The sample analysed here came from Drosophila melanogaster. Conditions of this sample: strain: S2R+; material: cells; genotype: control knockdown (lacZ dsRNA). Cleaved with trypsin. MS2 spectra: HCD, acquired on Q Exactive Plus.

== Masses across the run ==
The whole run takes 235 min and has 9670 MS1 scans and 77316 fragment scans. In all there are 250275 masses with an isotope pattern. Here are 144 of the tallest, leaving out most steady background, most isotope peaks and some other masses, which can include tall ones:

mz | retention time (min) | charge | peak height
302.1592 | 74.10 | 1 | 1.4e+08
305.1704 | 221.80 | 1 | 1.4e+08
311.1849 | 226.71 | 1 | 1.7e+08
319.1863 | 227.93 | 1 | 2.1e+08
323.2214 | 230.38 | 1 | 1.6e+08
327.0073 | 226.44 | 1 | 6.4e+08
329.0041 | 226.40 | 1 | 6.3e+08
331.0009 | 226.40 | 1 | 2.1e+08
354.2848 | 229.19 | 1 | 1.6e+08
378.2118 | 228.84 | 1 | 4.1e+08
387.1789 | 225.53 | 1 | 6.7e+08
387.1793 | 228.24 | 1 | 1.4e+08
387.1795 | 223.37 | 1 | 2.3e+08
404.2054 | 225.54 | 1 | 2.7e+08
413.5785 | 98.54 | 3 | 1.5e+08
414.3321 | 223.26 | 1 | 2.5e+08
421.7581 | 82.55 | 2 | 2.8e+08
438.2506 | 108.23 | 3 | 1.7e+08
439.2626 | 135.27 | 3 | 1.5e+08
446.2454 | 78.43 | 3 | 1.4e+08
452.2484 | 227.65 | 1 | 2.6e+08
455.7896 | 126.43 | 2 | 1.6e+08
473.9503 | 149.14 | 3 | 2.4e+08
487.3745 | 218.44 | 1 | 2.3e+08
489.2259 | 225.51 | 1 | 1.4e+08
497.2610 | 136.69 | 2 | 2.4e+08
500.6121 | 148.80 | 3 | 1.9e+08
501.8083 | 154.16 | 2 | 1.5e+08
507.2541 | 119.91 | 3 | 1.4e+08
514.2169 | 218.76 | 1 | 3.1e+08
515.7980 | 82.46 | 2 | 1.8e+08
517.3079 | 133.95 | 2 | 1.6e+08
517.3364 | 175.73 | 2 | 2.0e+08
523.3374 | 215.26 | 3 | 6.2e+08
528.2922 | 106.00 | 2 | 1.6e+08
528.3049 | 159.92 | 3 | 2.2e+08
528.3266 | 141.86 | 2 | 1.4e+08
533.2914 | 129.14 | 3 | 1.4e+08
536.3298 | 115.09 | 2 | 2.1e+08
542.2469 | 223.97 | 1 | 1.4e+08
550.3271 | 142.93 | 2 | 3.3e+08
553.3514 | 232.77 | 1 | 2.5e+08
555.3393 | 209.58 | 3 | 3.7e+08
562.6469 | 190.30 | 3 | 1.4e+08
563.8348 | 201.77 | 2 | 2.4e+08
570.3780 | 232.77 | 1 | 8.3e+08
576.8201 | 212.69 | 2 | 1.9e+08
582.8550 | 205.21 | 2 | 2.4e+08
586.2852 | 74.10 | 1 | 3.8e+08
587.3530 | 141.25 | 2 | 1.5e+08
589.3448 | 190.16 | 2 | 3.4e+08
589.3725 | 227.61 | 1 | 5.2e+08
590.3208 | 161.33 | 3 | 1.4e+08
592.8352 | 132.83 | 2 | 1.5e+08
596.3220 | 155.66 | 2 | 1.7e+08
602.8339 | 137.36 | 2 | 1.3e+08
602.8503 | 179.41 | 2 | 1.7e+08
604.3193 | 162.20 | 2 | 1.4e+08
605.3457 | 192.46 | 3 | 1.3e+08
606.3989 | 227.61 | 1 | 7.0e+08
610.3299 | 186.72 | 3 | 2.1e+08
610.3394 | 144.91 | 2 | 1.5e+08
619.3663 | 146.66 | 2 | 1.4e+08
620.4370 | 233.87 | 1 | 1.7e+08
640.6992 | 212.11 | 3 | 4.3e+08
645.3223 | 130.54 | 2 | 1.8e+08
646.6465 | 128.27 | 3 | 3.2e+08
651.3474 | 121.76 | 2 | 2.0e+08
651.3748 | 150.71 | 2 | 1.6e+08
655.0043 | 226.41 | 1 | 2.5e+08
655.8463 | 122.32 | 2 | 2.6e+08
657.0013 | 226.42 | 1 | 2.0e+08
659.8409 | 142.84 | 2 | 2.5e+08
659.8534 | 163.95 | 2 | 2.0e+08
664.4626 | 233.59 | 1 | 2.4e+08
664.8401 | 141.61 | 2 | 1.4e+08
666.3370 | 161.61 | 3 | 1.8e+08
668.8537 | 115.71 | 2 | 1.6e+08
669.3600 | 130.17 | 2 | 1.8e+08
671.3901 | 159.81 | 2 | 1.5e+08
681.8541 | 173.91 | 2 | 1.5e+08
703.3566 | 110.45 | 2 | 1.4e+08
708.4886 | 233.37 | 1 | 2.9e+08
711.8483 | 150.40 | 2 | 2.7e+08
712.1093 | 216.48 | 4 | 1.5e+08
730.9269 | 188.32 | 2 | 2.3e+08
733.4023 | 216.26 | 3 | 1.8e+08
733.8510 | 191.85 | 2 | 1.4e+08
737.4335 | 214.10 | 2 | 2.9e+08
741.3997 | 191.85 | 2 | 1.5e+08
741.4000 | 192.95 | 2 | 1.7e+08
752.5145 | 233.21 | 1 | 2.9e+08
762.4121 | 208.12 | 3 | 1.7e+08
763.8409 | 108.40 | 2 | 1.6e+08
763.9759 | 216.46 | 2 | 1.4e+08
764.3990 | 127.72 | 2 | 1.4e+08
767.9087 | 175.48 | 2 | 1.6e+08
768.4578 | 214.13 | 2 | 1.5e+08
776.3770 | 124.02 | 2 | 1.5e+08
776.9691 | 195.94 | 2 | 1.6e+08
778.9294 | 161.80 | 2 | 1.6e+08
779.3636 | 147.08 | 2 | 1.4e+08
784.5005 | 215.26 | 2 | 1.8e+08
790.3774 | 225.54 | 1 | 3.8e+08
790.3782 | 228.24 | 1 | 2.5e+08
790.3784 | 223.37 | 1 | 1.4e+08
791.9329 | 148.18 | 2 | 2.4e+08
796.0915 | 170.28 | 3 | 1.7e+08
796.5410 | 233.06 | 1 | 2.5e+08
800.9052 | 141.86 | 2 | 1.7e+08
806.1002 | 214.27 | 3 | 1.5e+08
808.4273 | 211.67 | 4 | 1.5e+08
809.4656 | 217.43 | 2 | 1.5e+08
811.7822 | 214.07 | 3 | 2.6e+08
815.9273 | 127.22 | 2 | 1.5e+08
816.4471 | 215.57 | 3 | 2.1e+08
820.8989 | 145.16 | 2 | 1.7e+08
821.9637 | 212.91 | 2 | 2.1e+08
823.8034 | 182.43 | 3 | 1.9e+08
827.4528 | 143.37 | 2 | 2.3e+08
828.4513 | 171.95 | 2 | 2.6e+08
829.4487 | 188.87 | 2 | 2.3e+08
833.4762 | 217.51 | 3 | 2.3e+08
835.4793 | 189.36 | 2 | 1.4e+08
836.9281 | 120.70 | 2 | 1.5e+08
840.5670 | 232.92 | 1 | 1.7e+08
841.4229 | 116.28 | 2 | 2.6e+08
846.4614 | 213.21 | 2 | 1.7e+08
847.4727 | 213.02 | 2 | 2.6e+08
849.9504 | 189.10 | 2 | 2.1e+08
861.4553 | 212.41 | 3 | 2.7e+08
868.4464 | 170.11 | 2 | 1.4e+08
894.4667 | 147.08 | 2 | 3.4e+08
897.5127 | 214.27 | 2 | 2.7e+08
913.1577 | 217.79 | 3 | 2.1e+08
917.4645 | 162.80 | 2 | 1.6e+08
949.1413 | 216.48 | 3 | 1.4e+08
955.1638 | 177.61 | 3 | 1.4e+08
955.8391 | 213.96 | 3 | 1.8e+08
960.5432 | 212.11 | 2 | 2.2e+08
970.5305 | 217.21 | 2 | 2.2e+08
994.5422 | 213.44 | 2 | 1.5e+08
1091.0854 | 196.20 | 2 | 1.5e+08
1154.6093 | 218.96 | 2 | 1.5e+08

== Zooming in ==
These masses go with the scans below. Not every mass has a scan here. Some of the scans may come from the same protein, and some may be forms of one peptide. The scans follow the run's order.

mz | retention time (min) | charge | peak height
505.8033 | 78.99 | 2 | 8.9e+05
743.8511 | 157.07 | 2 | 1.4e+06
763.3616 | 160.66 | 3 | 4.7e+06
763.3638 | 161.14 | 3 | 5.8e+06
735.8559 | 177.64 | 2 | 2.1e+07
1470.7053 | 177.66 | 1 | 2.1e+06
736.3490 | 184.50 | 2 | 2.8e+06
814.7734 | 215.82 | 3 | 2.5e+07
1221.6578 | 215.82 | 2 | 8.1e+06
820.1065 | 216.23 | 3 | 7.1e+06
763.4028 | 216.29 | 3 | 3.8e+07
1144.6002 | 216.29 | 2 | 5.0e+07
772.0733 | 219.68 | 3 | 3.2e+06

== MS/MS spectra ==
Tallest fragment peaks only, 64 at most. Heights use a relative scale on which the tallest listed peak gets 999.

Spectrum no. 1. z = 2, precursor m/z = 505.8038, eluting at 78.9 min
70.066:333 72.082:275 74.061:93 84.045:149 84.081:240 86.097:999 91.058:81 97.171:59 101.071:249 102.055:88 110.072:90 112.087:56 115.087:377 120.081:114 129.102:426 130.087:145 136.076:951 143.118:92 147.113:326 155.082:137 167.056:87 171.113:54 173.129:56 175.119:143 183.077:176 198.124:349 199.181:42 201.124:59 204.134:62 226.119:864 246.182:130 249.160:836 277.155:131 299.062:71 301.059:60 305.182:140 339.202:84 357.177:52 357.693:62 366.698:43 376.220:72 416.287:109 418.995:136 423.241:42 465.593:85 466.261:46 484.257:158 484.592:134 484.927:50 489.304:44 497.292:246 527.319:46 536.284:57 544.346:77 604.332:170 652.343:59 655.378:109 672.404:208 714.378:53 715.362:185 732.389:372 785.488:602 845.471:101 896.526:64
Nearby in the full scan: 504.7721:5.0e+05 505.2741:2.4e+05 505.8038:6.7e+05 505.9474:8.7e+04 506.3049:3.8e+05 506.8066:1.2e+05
Candidate: (+26)-AQLQQGLVK [0.90]
Peak identities:
70.066:333(a1) 72.082:275(immonium V) 74.061:93(?) 84.045:149(immonium Q-NH3) 84.081:240(immonium K-NH3) 86.097:999(immonium L/I) 91.058:81(?) 97.171:59(?) 101.071:249(immonium Q) 102.055:88(?) 110.072:90(?) 112.087:56(?) 115.087:377(?) 120.081:114(?) 129.102:426(y1-H2O) 130.087:145(y1-NH3) 136.076:951(?) 143.118:92(internal-GL-CO) 147.113:326(y1) 155.082:137(?) 167.056:87(?) 171.113:54(internal-GL) 173.129:56(?) 175.119:143(?) 183.077:176(?) 198.124:349(a2) 199.181:42(?) 201.124:59(?) 204.134:62(?) 226.119:864(b2) 246.182:130(y2) 249.160:836(?) 277.155:131(?) 299.062:71(?) 301.059:60(?) 305.182:140(?) 339.202:84(b3) 357.177:52(?) 357.693:62(?) 366.698:43(?) 376.220:72(?) 416.287:109(y4) 418.995:136(?) 423.241:42(?) 465.593:85(?) 466.261:46(?) 484.257:158(?) 484.592:134(?) 484.927:50(?) 489.304:44(?) 497.292:246(p-NH3 2+) 527.319:46(y5-NH3) 536.284:57(?) 544.346:77(y5) 604.332:170(?) 652.343:59(b6) 655.378:109(y6-NH3) 672.404:208(y6) 714.378:53(?) 715.362:185(?) 732.389:372(?) 785.488:602(y7) 845.471:101(?) 896.526:64(y8-NH3)

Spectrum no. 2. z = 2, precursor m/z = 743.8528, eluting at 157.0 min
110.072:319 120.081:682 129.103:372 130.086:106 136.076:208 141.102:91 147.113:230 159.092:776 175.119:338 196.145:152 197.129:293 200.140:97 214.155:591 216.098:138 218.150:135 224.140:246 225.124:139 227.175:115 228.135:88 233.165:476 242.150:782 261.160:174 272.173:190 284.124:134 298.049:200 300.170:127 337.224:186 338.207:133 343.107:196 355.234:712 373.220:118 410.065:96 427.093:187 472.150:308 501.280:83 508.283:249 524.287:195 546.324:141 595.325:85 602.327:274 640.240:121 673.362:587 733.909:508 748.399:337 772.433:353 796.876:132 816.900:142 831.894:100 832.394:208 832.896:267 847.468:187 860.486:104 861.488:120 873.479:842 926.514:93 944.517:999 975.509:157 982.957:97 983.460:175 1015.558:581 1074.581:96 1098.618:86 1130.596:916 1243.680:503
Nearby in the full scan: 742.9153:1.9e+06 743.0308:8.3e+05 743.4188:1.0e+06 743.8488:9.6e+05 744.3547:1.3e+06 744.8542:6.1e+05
Candidate: C(nem)NEPAVW(ox)SQLAK [0.90]
Peak identities:
110.072:319(?) 120.081:682(?) 129.103:372(y1-H2O) 130.086:106(y1-NH3) 136.076:208(?) 141.102:91(?) 147.113:230(y1) 159.092:776(immonium W) 175.119:338(?) 196.145:152(?) 197.129:293(?) 200.140:97(y2-H2O) 214.155:591(?) 216.098:138(?) 218.150:135(y2) 224.140:246(?) 225.124:139(?) 227.175:115(?) 228.135:88(?) 233.165:476(?) 242.150:782(?) 261.160:174(?) 272.173:190(?) 284.124:134(?) 298.049:200(?) 300.170:127(?) 337.224:186(?) 338.207:133(?) 343.107:196(b2) 355.234:712(?) 373.220:118(?) 410.065:96(?) 427.093:187(?) 472.150:308(b3) 501.280:83(?) 508.283:249(y9 2+) 524.287:195(?) 546.324:141(y5) 595.325:85(?) 602.327:274(?) 640.240:121(b5) 673.362:587(?) 733.909:508(?) 748.399:337(y6) 772.433:353(?) 796.876:132(?) 816.900:142(?) 831.894:100(?) 832.394:208(?) 832.896:267(?) 847.468:187(y7) 860.486:104(?) 861.488:120(?) 873.479:842(?) 926.514:93(?) 944.517:999(?) 975.509:157(?) 982.957:97(?) 983.460:175(?) 1015.558:581(y9) 1074.581:96(?) 1098.618:86(?) 1130.596:916(?) 1243.680:503(?)

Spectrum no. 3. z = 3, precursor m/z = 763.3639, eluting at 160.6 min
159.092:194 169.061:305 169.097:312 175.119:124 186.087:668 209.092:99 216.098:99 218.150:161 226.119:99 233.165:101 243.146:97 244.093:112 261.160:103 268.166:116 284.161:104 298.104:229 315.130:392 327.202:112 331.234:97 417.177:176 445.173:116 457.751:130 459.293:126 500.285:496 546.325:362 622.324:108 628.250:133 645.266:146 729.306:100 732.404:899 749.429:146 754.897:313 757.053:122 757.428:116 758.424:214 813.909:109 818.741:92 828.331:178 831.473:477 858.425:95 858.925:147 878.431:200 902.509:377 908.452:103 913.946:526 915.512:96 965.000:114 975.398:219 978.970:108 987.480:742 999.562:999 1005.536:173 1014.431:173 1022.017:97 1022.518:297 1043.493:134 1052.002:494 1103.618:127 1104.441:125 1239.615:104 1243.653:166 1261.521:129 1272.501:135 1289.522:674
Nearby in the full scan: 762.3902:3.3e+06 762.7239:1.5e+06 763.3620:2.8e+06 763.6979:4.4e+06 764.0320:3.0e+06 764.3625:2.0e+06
Candidate: ANEFAERC(nem)NEPAVWSQLAK [0.99]
Peak identities:
159.092:194(immonium W) 169.061:305(b2-NH3) 169.097:312(internal-PA) 175.119:124(?) 186.087:668(b2) 209.092:99(?) 216.098:99(internal-SQ) 218.150:161(y2) 226.119:99(?) 233.165:101(?) 243.146:97(?) 244.093:112(internal-NE) 261.160:103(?) 268.166:116(internal-PAV) 284.161:104(?) 298.104:229(b3-NH3) 315.130:392(b3) 327.202:112(?) 331.234:97(y3) 417.177:176(?) 445.173:116(b4-NH3) 457.751:130(?) 459.293:126(y4) 500.285:496(y9 2+) 546.325:362(y5) 622.324:108(?) 628.250:133(internal-ERC(nem)N) 645.266:146(b10 2+) 729.306:100(b12 2+) 732.404:899(y6) 749.429:146(?) 754.897:313(?) 757.053:122(?) 757.428:116(?) 758.424:214(?) 813.909:109(y13 2+) 818.741:92(?) 828.331:178(?) 831.473:477(y7) 858.425:95(?) 858.925:147(?) 878.431:200(y14 2+) 902.509:377(y8) 908.452:103(?) 913.946:526(y15 2+) 915.512:96(?) 965.000:114(?) 975.398:219(?) 978.970:108(y16-NH3 2+) 987.480:742(y16 2+) 999.562:999(y9) 1005.536:173(?) 1014.431:173(?) 1022.017:97(?) 1022.518:297(?) 1043.493:134(y17-NH3 2+) 1052.002:494(y17 2+) 1103.618:127(?) 1104.441:125(?) 1239.615:104(?) 1243.653:166(?) 1261.521:129(a10) 1272.501:135(b10-NH3) 1289.522:674(b10)

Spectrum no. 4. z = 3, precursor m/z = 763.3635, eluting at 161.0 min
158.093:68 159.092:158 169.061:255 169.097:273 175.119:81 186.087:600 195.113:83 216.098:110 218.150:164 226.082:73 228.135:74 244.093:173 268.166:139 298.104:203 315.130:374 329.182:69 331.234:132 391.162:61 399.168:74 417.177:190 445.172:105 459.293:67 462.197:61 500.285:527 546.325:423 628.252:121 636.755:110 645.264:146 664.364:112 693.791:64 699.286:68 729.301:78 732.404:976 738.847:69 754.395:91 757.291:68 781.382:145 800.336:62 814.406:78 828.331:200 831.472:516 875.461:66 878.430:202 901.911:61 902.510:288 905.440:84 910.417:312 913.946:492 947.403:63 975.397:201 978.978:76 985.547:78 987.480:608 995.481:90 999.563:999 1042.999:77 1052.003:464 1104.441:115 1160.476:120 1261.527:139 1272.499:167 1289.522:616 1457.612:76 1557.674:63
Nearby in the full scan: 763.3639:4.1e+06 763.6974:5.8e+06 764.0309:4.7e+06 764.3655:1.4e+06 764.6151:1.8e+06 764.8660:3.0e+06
The same precursor as scan 3 and at about the same time. Shared peaks include that scan's y7, y8, y9, y9 2+, y14 2+, y15 2+, y16 2+ and y17 2+.
Candidate: ANEFAERC(nem)NEPAVWSQLAK [0.99]
Peak identities:
158.093:68(a2) 159.092:158(immonium W) 169.061:255(b2-NH3) 169.097:273(internal-PA) 175.119:81(?) 186.087:600(b2) 195.113:83(?) 216.098:110(internal-SQ) 218.150:164(y2) 226.082:73(internal-NE-H2O) 228.135:74(?) 244.093:173(internal-NE) 268.166:139(internal-PAV) 298.104:203(b3-NH3) 315.130:374(b3) 329.182:69(internal-SQL) 331.234:132(y3) 391.162:61(internal-NEF) 399.168:74(?) 417.177:190(?) 445.172:105(b4-NH3) 459.293:67(y4) 462.197:61(b4) 500.285:527(y9 2+) 546.325:423(y5) 628.252:121(internal-ERC(nem)N) 636.755:110(b10-NH3 2+) 645.264:146(b10 2+) 664.364:112(?) 693.791:64(b11 2+) 699.286:68(?) 729.301:78(?) 732.404:976(y6) 738.847:69(?) 754.395:91(?) 757.291:68(?) 781.382:145(?) 800.336:62(?) 814.406:78(?) 828.331:200(?) 831.472:516(y7) 875.461:66(?) 878.430:202(y14 2+) 901.911:61(?) 902.510:288(y8) 905.440:84(y15-NH3 2+) 910.417:312(?) 913.946:492(y15 2+) 947.403:63(?) 975.397:201(?) 978.978:76(?) 985.547:78(?) 987.480:608(y16 2+) 995.481:90(?) 999.563:999(y9) 1042.999:77(y17-H2O 2+) 1052.003:464(y17 2+) 1104.441:115(?) 1160.476:120(b9) 1261.527:139(a10) 1272.499:167(b10-NH3) 1289.522:616(b10) 1457.612:76(b12) 1557.674:63(?)

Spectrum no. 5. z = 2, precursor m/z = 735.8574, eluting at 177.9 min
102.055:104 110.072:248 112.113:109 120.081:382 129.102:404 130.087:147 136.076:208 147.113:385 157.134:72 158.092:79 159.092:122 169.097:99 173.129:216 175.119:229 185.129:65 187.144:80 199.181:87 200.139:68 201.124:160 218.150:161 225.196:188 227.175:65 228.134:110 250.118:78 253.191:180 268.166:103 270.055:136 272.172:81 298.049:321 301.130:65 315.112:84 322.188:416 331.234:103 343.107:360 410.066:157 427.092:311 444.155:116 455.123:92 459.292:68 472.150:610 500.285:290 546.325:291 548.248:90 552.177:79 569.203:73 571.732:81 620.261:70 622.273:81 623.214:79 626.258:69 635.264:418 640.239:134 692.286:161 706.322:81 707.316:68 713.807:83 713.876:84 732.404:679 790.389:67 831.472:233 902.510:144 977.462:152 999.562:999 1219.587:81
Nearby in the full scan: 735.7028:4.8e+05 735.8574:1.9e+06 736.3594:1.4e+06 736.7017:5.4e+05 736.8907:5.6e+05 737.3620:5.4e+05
Compared with scan 2, this peptide measures about 15.99 Da lighter. Recurring here: that scan's b2, b3, b5, y1, y2 and y5. Moved by the same mass, divided by the ion's charge: that scan's y6 to 732.404, y7 to 831.472, y9 to 999.562, y9 2+ to 500.285.
Candidate: C(nem)NEPAVWSQLAK [0.99]
Peak identities:
102.055:104(immonium E) 110.072:248(?) 112.113:109(?) 120.081:382(?) 129.102:404(y1-H2O) 130.087:147(y1-NH3) 136.076:208(?) 147.113:385(y1) 157.134:72(internal-LA-CO) 158.092:79(?) 159.092:122(immonium W) 169.097:99(internal-PA) 173.129:216(?) 175.119:229(?) 185.129:65(internal-LA) 187.144:80(?) 199.181:87(?) 200.139:68(y2-H2O) 201.124:160(y2-NH3) 218.150:161(y2) 225.196:188(?) 227.175:65(?) 228.134:110(?) 250.118:78(?) 253.191:180(?) 268.166:103(internal-PAV) 270.055:136(?) 272.172:81(?) 298.049:321(?) 301.130:65(?) 315.112:84(a2) 322.188:416(?) 331.234:103(y3) 343.107:360(b2) 410.066:157(?) 427.092:311(?) 444.155:116(a3) 455.123:92(b3-NH3) 459.292:68(y4) 472.150:610(b3) 500.285:290(y9 2+) 546.325:291(y5) 548.248:90(?) 552.177:79(b4-NH3) 569.203:73(b4) 571.732:81(?) 620.261:70(?) 622.273:81(?) 623.214:79(b5-NH3) 626.258:69(?) 635.264:418(?) 640.239:134(b5) 692.286:161(?) 706.322:81(?) 707.316:68(?) 713.807:83(?) 713.876:84(?) 732.404:679(y6) 790.389:67(?) 831.472:233(y7) 902.510:144(y8) 977.462:152(?) 999.562:999(y9) 1219.587:81(?)

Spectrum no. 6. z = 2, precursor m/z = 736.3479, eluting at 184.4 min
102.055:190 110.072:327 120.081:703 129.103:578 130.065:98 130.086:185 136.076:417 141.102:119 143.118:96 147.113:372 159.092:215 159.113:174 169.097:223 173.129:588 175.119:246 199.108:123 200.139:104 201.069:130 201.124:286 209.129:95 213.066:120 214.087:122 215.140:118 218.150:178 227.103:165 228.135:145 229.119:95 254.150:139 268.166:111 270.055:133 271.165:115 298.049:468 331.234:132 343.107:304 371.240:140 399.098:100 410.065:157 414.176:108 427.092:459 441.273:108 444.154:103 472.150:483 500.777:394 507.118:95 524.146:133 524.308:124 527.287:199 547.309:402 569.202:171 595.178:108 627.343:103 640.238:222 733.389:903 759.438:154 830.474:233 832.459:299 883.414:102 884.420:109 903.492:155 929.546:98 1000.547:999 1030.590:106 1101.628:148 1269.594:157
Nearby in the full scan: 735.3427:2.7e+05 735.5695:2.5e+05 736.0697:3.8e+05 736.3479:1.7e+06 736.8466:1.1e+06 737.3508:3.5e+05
Against scan 5, the neutral mass is about 0.98 Da heavier. Recurring here: that scan's b2, b3, b4, b5, y1, y2 and y3. Shifted by that mass: scan 5's y5 to 547.309, y6 to 733.389, y7 to 832.459, y8 to 903.492, y9 to 1000.547.
Candidate: C(nem)NEPAVWSQ(deam)LAK [0.98]
Peak identities:
102.055:190(immonium E) 110.072:327(?) 120.081:703(?) 129.103:578(y1-H2O) 130.065:98(?) 130.086:185(y1-NH3) 136.076:417(?) 141.102:119(internal-PA-CO) 143.118:96(?) 147.113:372(y1) 159.092:215(immonium W) 159.113:174(?) 169.097:223(internal-PA) 173.129:588(?) 175.119:246(?) 199.108:123(internal-EP-CO) 200.139:104(y2-H2O) 201.069:130(a1) 201.124:286(y2-NH3) 209.129:95(?) 213.066:120(?) 214.087:122(?) 215.140:118(?) 218.150:178(y2) 227.103:165(internal-EP) 228.135:145(?) 229.119:95(?) 254.150:139(?) 268.166:111(internal-PAV) 270.055:133(?) 271.165:115(?) 298.049:468(?) 331.234:132(y3) 343.107:304(b2) 371.240:140(?) 399.098:100(?) 410.065:157(?) 414.176:108(?) 427.092:459(?) 441.273:108(?) 444.154:103(a3) 472.150:483(b3) 500.777:394(y9 2+) 507.118:95(?) 524.146:133(?) 524.308:124(?) 527.287:199(?) 547.309:402(y5) 569.202:171(b4) 595.178:108(?) 627.343:103(?) 640.238:222(b5) 733.389:903(y6) 759.438:154(?) 830.474:233(?) 832.459:299(y7) 883.414:102(?) 884.420:109(?) 903.492:155(y8) 929.546:98(?) 1000.547:999(y9) 1030.590:106(?) 1101.628:148(?) 1269.594:157(?)

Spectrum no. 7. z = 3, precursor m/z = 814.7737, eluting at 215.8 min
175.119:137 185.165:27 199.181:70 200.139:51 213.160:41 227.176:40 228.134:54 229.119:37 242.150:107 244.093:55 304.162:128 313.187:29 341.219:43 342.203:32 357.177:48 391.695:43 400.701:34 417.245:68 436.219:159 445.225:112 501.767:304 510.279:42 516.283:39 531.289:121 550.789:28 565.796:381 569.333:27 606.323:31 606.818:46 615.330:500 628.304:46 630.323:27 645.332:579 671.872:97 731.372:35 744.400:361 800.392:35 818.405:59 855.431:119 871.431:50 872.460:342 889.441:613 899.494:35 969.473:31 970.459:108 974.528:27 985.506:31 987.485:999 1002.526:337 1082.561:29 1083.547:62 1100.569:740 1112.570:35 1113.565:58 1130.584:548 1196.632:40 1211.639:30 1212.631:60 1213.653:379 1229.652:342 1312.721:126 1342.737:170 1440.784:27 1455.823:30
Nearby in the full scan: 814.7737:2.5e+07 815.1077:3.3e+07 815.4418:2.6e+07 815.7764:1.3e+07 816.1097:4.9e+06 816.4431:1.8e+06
Candidate: (+26)-KFDVNTSAIQVLIDQVNNLER [0.75]
Peak identities:
175.119:137(y1) 185.165:27(internal-VL-CO) 199.181:70(internal-LI-CO) 200.139:51(internal-QV-CO) 213.160:41(internal-VL) 227.176:40(internal-LI) 228.134:54(internal-QV) 229.119:37(internal-ID) 242.150:107(internal-IQ) 244.093:55(internal-DQ) 304.162:128(y2) 313.187:29(internal-AIQ) 341.219:43(internal-IQV) 342.203:32(internal-LID) 357.177:48(internal-IDQ) 391.695:43(?) 400.701:34(b7-H2O 2+) 417.245:68(y3) 436.219:159(b8-H2O 2+) 445.225:112(b8 2+) 501.767:304(b9 2+) 510.279:42(?) 516.283:39(b4) 531.289:121(y4) 550.789:28(y9 2+) 565.796:381(b10 2+) 569.333:27(?) 606.323:31(b11-H2O 2+) 606.818:46(b11-NH3 2+) 615.330:500(b11 2+) 628.304:46(y5-NH3) 630.323:27(b5) 645.332:579(y5) 671.872:97(b12 2+) 731.372:35(b6) 744.400:361(y6) 800.392:35(b7-H2O) 818.405:59(b7) 855.431:119(y7-NH3) 871.431:50(b8-H2O) 872.460:342(y7) 889.441:613(b8) 899.494:35(b16 2+) 969.473:31(y8-H2O) 970.459:108(y8-NH3) 974.528:27(a9) 985.506:31(b9-NH3) 987.485:999(y8) 1002.526:337(b9) 1082.561:29(y9-H2O) 1083.547:62(y9-NH3) 1100.569:740(y9) 1112.570:35(b10-H2O) 1113.565:58(b10-NH3) 1130.584:548(b10) 1196.632:40(y10-NH3) 1211.639:30(b11-H2O) 1212.631:60(b11-NH3) 1213.653:379(y10) 1229.652:342(b11) 1312.721:126(y11) 1342.737:170(b12) 1440.784:27(y12) 1455.823:30(b13)

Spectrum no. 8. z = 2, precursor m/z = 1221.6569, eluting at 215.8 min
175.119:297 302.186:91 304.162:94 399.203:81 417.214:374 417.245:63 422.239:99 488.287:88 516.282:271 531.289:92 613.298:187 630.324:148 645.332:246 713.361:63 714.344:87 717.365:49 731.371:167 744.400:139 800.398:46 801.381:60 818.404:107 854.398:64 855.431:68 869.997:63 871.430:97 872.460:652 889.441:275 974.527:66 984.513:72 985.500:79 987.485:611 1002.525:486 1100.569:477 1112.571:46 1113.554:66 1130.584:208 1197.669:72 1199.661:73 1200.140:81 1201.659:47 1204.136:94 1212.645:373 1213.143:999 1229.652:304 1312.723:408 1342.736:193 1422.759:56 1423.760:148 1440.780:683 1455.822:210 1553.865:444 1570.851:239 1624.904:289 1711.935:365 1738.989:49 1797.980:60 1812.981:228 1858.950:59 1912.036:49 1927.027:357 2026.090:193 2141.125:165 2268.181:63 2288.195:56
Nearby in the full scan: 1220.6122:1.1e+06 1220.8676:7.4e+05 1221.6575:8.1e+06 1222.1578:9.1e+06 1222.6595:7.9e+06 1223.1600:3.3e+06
Candidate: (+26)-KFDVNTSAIQVLIDQVNNLER [0.90]
Peak identities:
175.119:297(y1) 302.186:91(b2) 304.162:94(y2) 399.203:81(b3-H2O) 417.214:374(b3) 417.245:63(y3) 422.239:99(?) 488.287:88(a4) 516.282:271(b4) 531.289:92(y4) 613.298:187(b5-NH3) 630.324:148(b5) 645.332:246(y5) 713.361:63(b6-H2O) 714.344:87(b6-NH3) 717.365:49(?) 731.371:167(b6) 744.400:139(y6) 800.398:46(b7-H2O) 801.381:60(b7-NH3) 818.404:107(b7) 854.398:64(?) 855.431:68(y7-NH3) 869.997:63(?) 871.430:97(b8-H2O) 872.460:652(y7) 889.441:275(b8) 974.527:66(a9) 984.513:72(b9-H2O) 985.500:79(b9-NH3) 987.485:611(y8) 1002.525:486(b9) 1100.569:477(y9) 1112.571:46(b10-H2O) 1113.554:66(b10-NH3) 1130.584:208(b10) 1197.669:72(?) 1199.661:73(?) 1200.140:81(?) 1201.659:47(a11) 1204.136:94(?) 1212.645:373(p-H2O 2+) 1213.143:999(p-NH3 2+) 1229.652:304(b11) 1312.723:408(y11) 1342.736:193(b12) 1422.759:56(y12-H2O) 1423.760:148(y12-NH3) 1440.780:683(y12) 1455.822:210(b13) 1553.865:444(y13) 1570.851:239(b14) 1624.904:289(y14) 1711.935:365(y15) 1738.989:49(?) 1797.980:60(b16) 1812.981:228(y16) 1858.950:59(?) 1912.036:49(?) 1927.027:357(y17) 2026.090:193(?) 2141.125:165(y19) 2268.181:63(b20) 2288.195:56(y20)

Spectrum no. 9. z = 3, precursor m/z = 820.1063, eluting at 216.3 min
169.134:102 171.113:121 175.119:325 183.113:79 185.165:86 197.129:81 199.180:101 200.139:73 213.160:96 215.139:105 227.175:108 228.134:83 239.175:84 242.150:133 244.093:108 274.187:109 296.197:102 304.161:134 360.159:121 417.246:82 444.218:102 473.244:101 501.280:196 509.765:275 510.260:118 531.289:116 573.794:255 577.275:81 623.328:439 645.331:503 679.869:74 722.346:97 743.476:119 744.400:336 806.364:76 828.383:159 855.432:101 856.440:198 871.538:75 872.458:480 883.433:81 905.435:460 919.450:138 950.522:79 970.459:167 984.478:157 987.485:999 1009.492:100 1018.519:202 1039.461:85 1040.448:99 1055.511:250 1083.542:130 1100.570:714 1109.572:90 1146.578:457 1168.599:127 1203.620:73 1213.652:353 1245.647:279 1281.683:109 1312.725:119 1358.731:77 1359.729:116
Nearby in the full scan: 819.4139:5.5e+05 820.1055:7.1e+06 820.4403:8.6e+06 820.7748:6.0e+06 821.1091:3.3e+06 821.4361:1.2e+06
Relative to scan 8, the neutral mass is about 16.00 Da heavier. Shared peaks include scan 8's y3, y4, y5, y6, y7, y8, y9 and y11. Shifted by that mass: that scan's b8 to 905.435, b9 to 1018.519, b10 to 1146.578, b11 to 1245.647, b12 to 1358.731.
Candidate: (ac)-KFDVNTSAIQVLIDQVNNLER [0.75]
Peak identities:
169.134:102(?) 171.113:121(b1) 175.119:325(y1) 183.113:79(?) 185.165:86(internal-VL-CO) 197.129:81(?) 199.180:101(internal-LI-CO) 200.139:73(internal-QV-CO) 213.160:96(internal-VL) 215.139:105(?) 227.175:108(internal-LI) 228.134:83(internal-QV) 239.175:84(?) 242.150:133(internal-IQ) 244.093:108(internal-DQ) 274.187:109(?) 296.197:102(?) 304.161:134(y2) 360.159:121(?) 417.246:82(y3) 444.218:102(b8-H2O 2+) 473.244:101(?) 501.280:196(?) 509.765:275(b9 2+) 510.260:118(?) 531.289:116(y4) 573.794:255(b10 2+) 577.275:81(?) 623.328:439(b11 2+) 645.331:503(y5) 679.869:74(b12 2+) 722.346:97(?) 743.476:119(?) 744.400:336(y6) 806.364:76(?) 828.383:159(?) 855.432:101(y7-NH3) 856.440:198(?) 871.538:75(?) 872.458:480(y7) 883.433:81(?) 905.435:460(b8) 919.450:138(?) 950.522:79(?) 970.459:167(y8-NH3) 984.478:157(?) 987.485:999(y8) 1009.492:100(?) 1018.519:202(b9) 1039.461:85(?) 1040.448:99(?) 1055.511:250(?) 1083.542:130(y9-NH3) 1100.570:714(y9) 1109.572:90(?) 1146.578:457(b10) 1168.599:127(?) 1203.620:73(?) 1213.652:353(y10) 1245.647:279(b11) 1281.683:109(?) 1312.725:119(y11) 1358.731:77(b12) 1359.729:116(b12 iso1)

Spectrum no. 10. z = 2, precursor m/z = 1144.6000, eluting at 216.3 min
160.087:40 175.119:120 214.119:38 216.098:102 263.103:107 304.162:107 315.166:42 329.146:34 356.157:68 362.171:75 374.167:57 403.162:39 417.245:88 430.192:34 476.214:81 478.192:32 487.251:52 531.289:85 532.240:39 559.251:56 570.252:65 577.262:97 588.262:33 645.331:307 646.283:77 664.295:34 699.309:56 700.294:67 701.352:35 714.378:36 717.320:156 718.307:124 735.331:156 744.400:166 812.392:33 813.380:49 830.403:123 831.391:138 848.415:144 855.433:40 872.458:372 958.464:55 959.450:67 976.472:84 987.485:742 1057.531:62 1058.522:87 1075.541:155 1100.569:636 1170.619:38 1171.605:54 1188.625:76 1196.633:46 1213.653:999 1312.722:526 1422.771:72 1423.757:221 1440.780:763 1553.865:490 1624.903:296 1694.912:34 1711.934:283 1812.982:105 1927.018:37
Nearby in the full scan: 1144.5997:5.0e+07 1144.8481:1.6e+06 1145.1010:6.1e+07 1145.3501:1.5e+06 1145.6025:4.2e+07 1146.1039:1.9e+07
Relative to scan 8, this peptide measures about 154.11 Da lighter. Shared peaks include scan 8's y9, y11, y12, y13, y14, y15, y16 and y17. Moved by the same mass: that scan's b3 to 263.103 (b2 here), b4 to 362.171 (b3 here), b5 to 476.214 (b4 here), b6 to 577.262 (b5 here), b7 to 664.295 (b6 here).
Candidate: FDVNTSAIQVLIDQVNNLER [0.99]
Peak identities:
160.087:40(?) 175.119:120(y1) 214.119:38(internal-VN) 216.098:102(internal-NT) 263.103:107(b2) 304.162:107(y2) 315.166:42(internal-VNT) 329.146:34(internal-DVN) 356.157:68(?) 362.171:75(b3) 374.167:57(internal-NTSA) 403.162:39(?) 417.245:88(y3) 430.192:34(internal-DVNT) 476.214:81(b4) 478.192:32(?) 487.251:52(?) 531.289:85(y4) 532.240:39(?) 559.251:56(b5-H2O) 570.252:65(?) 577.262:97(b5) 588.262:33(?) 645.331:307(y5) 646.283:77(b6-H2O) 664.295:34(b6) 699.309:56(?) 700.294:67(?) 701.352:35(?) 714.378:36(?) 717.320:156(b7-H2O) 718.307:124(b7-NH3) 735.331:156(b7) 744.400:166(y6) 812.392:33(?) 813.380:49(?) 830.403:123(b8-H2O) 831.391:138(b8-NH3) 848.415:144(b8) 855.433:40(y7-NH3) 872.458:372(y7) 958.464:55(b9-H2O) 959.450:67(b9-NH3) 976.472:84(b9) 987.485:742(y8) 1057.531:62(b10-H2O) 1058.522:87(b10-NH3) 1075.541:155(b10) 1100.569:636(y9) 1170.619:38(b11-H2O) 1171.605:54(b11-NH3) 1188.625:76(b11) 1196.633:46(y10-NH3) 1213.653:999(y10) 1312.722:526(y11) 1422.771:72(y12-H2O) 1423.757:221(y12-NH3) 1440.780:763(y12) 1553.865:490(y13) 1624.903:296(y14) 1694.912:34(y15-NH3) 1711.934:283(y15) 1812.982:105(y16) 1927.018:37(y17)

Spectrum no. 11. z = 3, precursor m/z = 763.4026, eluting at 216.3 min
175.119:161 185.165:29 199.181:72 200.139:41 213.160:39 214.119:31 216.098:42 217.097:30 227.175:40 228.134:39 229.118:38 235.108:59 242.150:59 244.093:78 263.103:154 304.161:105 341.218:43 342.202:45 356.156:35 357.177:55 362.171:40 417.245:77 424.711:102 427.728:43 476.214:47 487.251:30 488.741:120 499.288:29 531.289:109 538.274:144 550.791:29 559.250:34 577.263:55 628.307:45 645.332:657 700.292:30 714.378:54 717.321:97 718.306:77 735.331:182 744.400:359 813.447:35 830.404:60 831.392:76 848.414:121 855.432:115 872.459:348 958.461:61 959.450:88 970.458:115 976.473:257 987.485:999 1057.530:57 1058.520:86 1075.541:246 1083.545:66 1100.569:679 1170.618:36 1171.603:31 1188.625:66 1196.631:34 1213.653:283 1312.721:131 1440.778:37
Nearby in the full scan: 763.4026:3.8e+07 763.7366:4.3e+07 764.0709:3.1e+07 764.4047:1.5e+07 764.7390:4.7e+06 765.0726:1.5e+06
The same neutral mass as scan 10, in a different charge state and at about the same time. Shared peaks include that scan's y5, y6, y7, y8, y9, y10, y11 and y12.
Candidate: FDVNTSAIQVLIDQVNNLER [0.99]
Peak identities:
175.119:161(y1) 185.165:29(internal-VL-CO) 199.181:72(internal-LI-CO) 200.139:41(internal-QV-CO) 213.160:39(internal-VL) 214.119:31(internal-VN) 216.098:42(internal-NT) 217.097:30(?) 227.175:40(internal-LI) 228.134:39(internal-QV) 229.118:38(internal-ID) 235.108:59(a2) 242.150:59(internal-IQ) 244.093:78(internal-DQ) 263.103:154(b2) 304.161:105(y2) 341.218:43(internal-IQV) 342.202:45(internal-LID) 356.156:35(?) 357.177:55(internal-IDQ) 362.171:40(b3) 417.245:77(y3) 424.711:102(?) 427.728:43(y7-H2O 2+) 476.214:47(b4) 487.251:30(?) 488.741:120(?) 499.288:29(?) 531.289:109(y4) 538.274:144(?) 550.791:29(y9 2+) 559.250:34(b5-H2O) 577.263:55(b5) 628.307:45(y5-NH3) 645.332:657(y5) 700.292:30(?) 714.378:54(y19 3+) 717.321:97(b7-H2O) 718.306:77(b7-NH3) 735.331:182(b7) 744.400:359(y6) 813.447:35(?) 830.404:60(b8-H2O) 831.392:76(b8-NH3) 848.414:121(b8) 855.432:115(y7-NH3) 872.459:348(y7) 958.461:61(b9-H2O) 959.450:88(b9-NH3) 970.458:115(y8-NH3) 976.473:257(b9) 987.485:999(y8) 1057.530:57(b10-H2O) 1058.520:86(b10-NH3) 1075.541:246(b10) 1083.545:66(y9-NH3) 1100.569:679(y9) 1170.618:36(b11-H2O) 1171.603:31(b11-NH3) 1188.625:66(b11) 1196.631:34(y10-NH3) 1213.653:283(y10) 1312.721:131(y11) 1440.778:37(y12)

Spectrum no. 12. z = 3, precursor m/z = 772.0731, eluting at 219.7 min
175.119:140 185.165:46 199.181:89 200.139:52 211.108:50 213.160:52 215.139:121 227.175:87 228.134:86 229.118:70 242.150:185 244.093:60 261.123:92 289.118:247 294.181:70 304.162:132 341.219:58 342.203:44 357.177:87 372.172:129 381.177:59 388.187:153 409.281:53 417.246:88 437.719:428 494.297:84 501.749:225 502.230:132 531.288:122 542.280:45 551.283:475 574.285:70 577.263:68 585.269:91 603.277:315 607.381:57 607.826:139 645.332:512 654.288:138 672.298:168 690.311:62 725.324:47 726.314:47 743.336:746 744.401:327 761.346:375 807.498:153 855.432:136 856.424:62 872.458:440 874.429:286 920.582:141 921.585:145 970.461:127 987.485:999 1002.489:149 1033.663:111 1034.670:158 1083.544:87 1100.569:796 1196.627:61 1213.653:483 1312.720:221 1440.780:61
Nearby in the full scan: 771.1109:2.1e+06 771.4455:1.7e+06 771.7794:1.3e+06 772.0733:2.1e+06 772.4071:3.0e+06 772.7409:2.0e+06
Candidate: (+26)-FDVNTSAIQVLIDQVNNLER [0.45]
Peak identities:
175.119:140(y1) 185.165:46(internal-VL-CO) 199.181:89(internal-LI-CO) 200.139:52(internal-QV-CO) 211.108:50(?) 213.160:52(internal-VL) 215.139:121(?) 227.175:87(internal-LI) 228.134:86(internal-QV) 229.118:70(internal-ID) 242.150:185(internal-IQ) 244.093:60(internal-DQ) 261.123:92(a2) 289.118:247(b2) 294.181:70(?) 304.162:132(y2) 341.219:58(internal-IQV) 342.203:44(internal-LID) 357.177:87(internal-IDQ) 372.172:129(?) 381.177:59(?) 388.187:153(b3) 409.281:53(?) 417.246:88(y3) 437.719:428(?) 494.297:84(?) 501.749:225(?) 502.230:132(b4) 531.288:122(y4) 542.280:45(y9-NH3 2+) 551.283:475(?) 574.285:70(?) 577.263:68(?) 585.269:91(b5-H2O) 603.277:315(b5) 607.381:57(?) 607.826:139(?) 645.332:512(y5) 654.288:138(?) 672.298:168(b6-H2O) 690.311:62(b6) 725.324:47(?) 726.314:47(?) 743.336:746(b7-H2O) 744.401:327(y6) 761.346:375(b7) 807.498:153(?) 855.432:136(y7-NH3) 856.424:62(b8-H2O) 872.458:440(y7) 874.429:286(b8) 920.582:141(?) 921.585:145(?) 970.461:127(y8-NH3) 987.485:999(y8) 1002.489:149(b9) 1033.663:111(?) 1034.670:158(?) 1083.544:87(b10-H2O) 1100.569:796(y9) 1196.627:61(b11-H2O) 1213.653:483(y10) 1312.720:221(y11) 1440.780:61(y12)

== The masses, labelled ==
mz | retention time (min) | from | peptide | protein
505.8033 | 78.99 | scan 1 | (+26)-AQLQQGLVK | Chc
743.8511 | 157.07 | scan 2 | C(nem)NEPAVW(ox)SQLAK | Chc
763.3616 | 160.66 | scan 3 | ANEFAERC(nem)NEPAVWSQLAK | Chc
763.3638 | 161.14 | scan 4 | ANEFAERC(nem)NEPAVWSQLAK | Chc
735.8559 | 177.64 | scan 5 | C(nem)NEPAVWSQLAK | Chc
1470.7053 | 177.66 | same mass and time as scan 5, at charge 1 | C(nem)NEPAVWSQLAK | Chc
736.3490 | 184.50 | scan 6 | C(nem)NEPAVWSQ(deam)LAK | Chc
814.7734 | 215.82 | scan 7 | (+26)-KFDVNTSAIQVLIDQVNNLER (uncertain) | Chc, if the peptide is right
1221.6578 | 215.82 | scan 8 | (+26)-KFDVNTSAIQVLIDQVNNLER | Chc
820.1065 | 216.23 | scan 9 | (ac)-KFDVNTSAIQVLIDQVNNLER (uncertain) | Chc, if the peptide is right
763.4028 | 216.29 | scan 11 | FDVNTSAIQVLIDQVNNLER | Chc
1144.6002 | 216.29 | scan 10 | FDVNTSAIQVLIDQVNNLER | Chc
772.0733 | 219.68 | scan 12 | (+26)-FDVNTSAIQVLIDQVNNLER (only a guess) | Chc, if the peptide is right

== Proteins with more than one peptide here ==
- Scans 1, 2, 3, 4, 5, 6, 8, 10 and 11: 5 peptides of Clathrin heavy chain (Chc, P29742). These scans cover residues 1075-1123 of its 1678 residues. Scans 7, 9 and 12 may belong here too.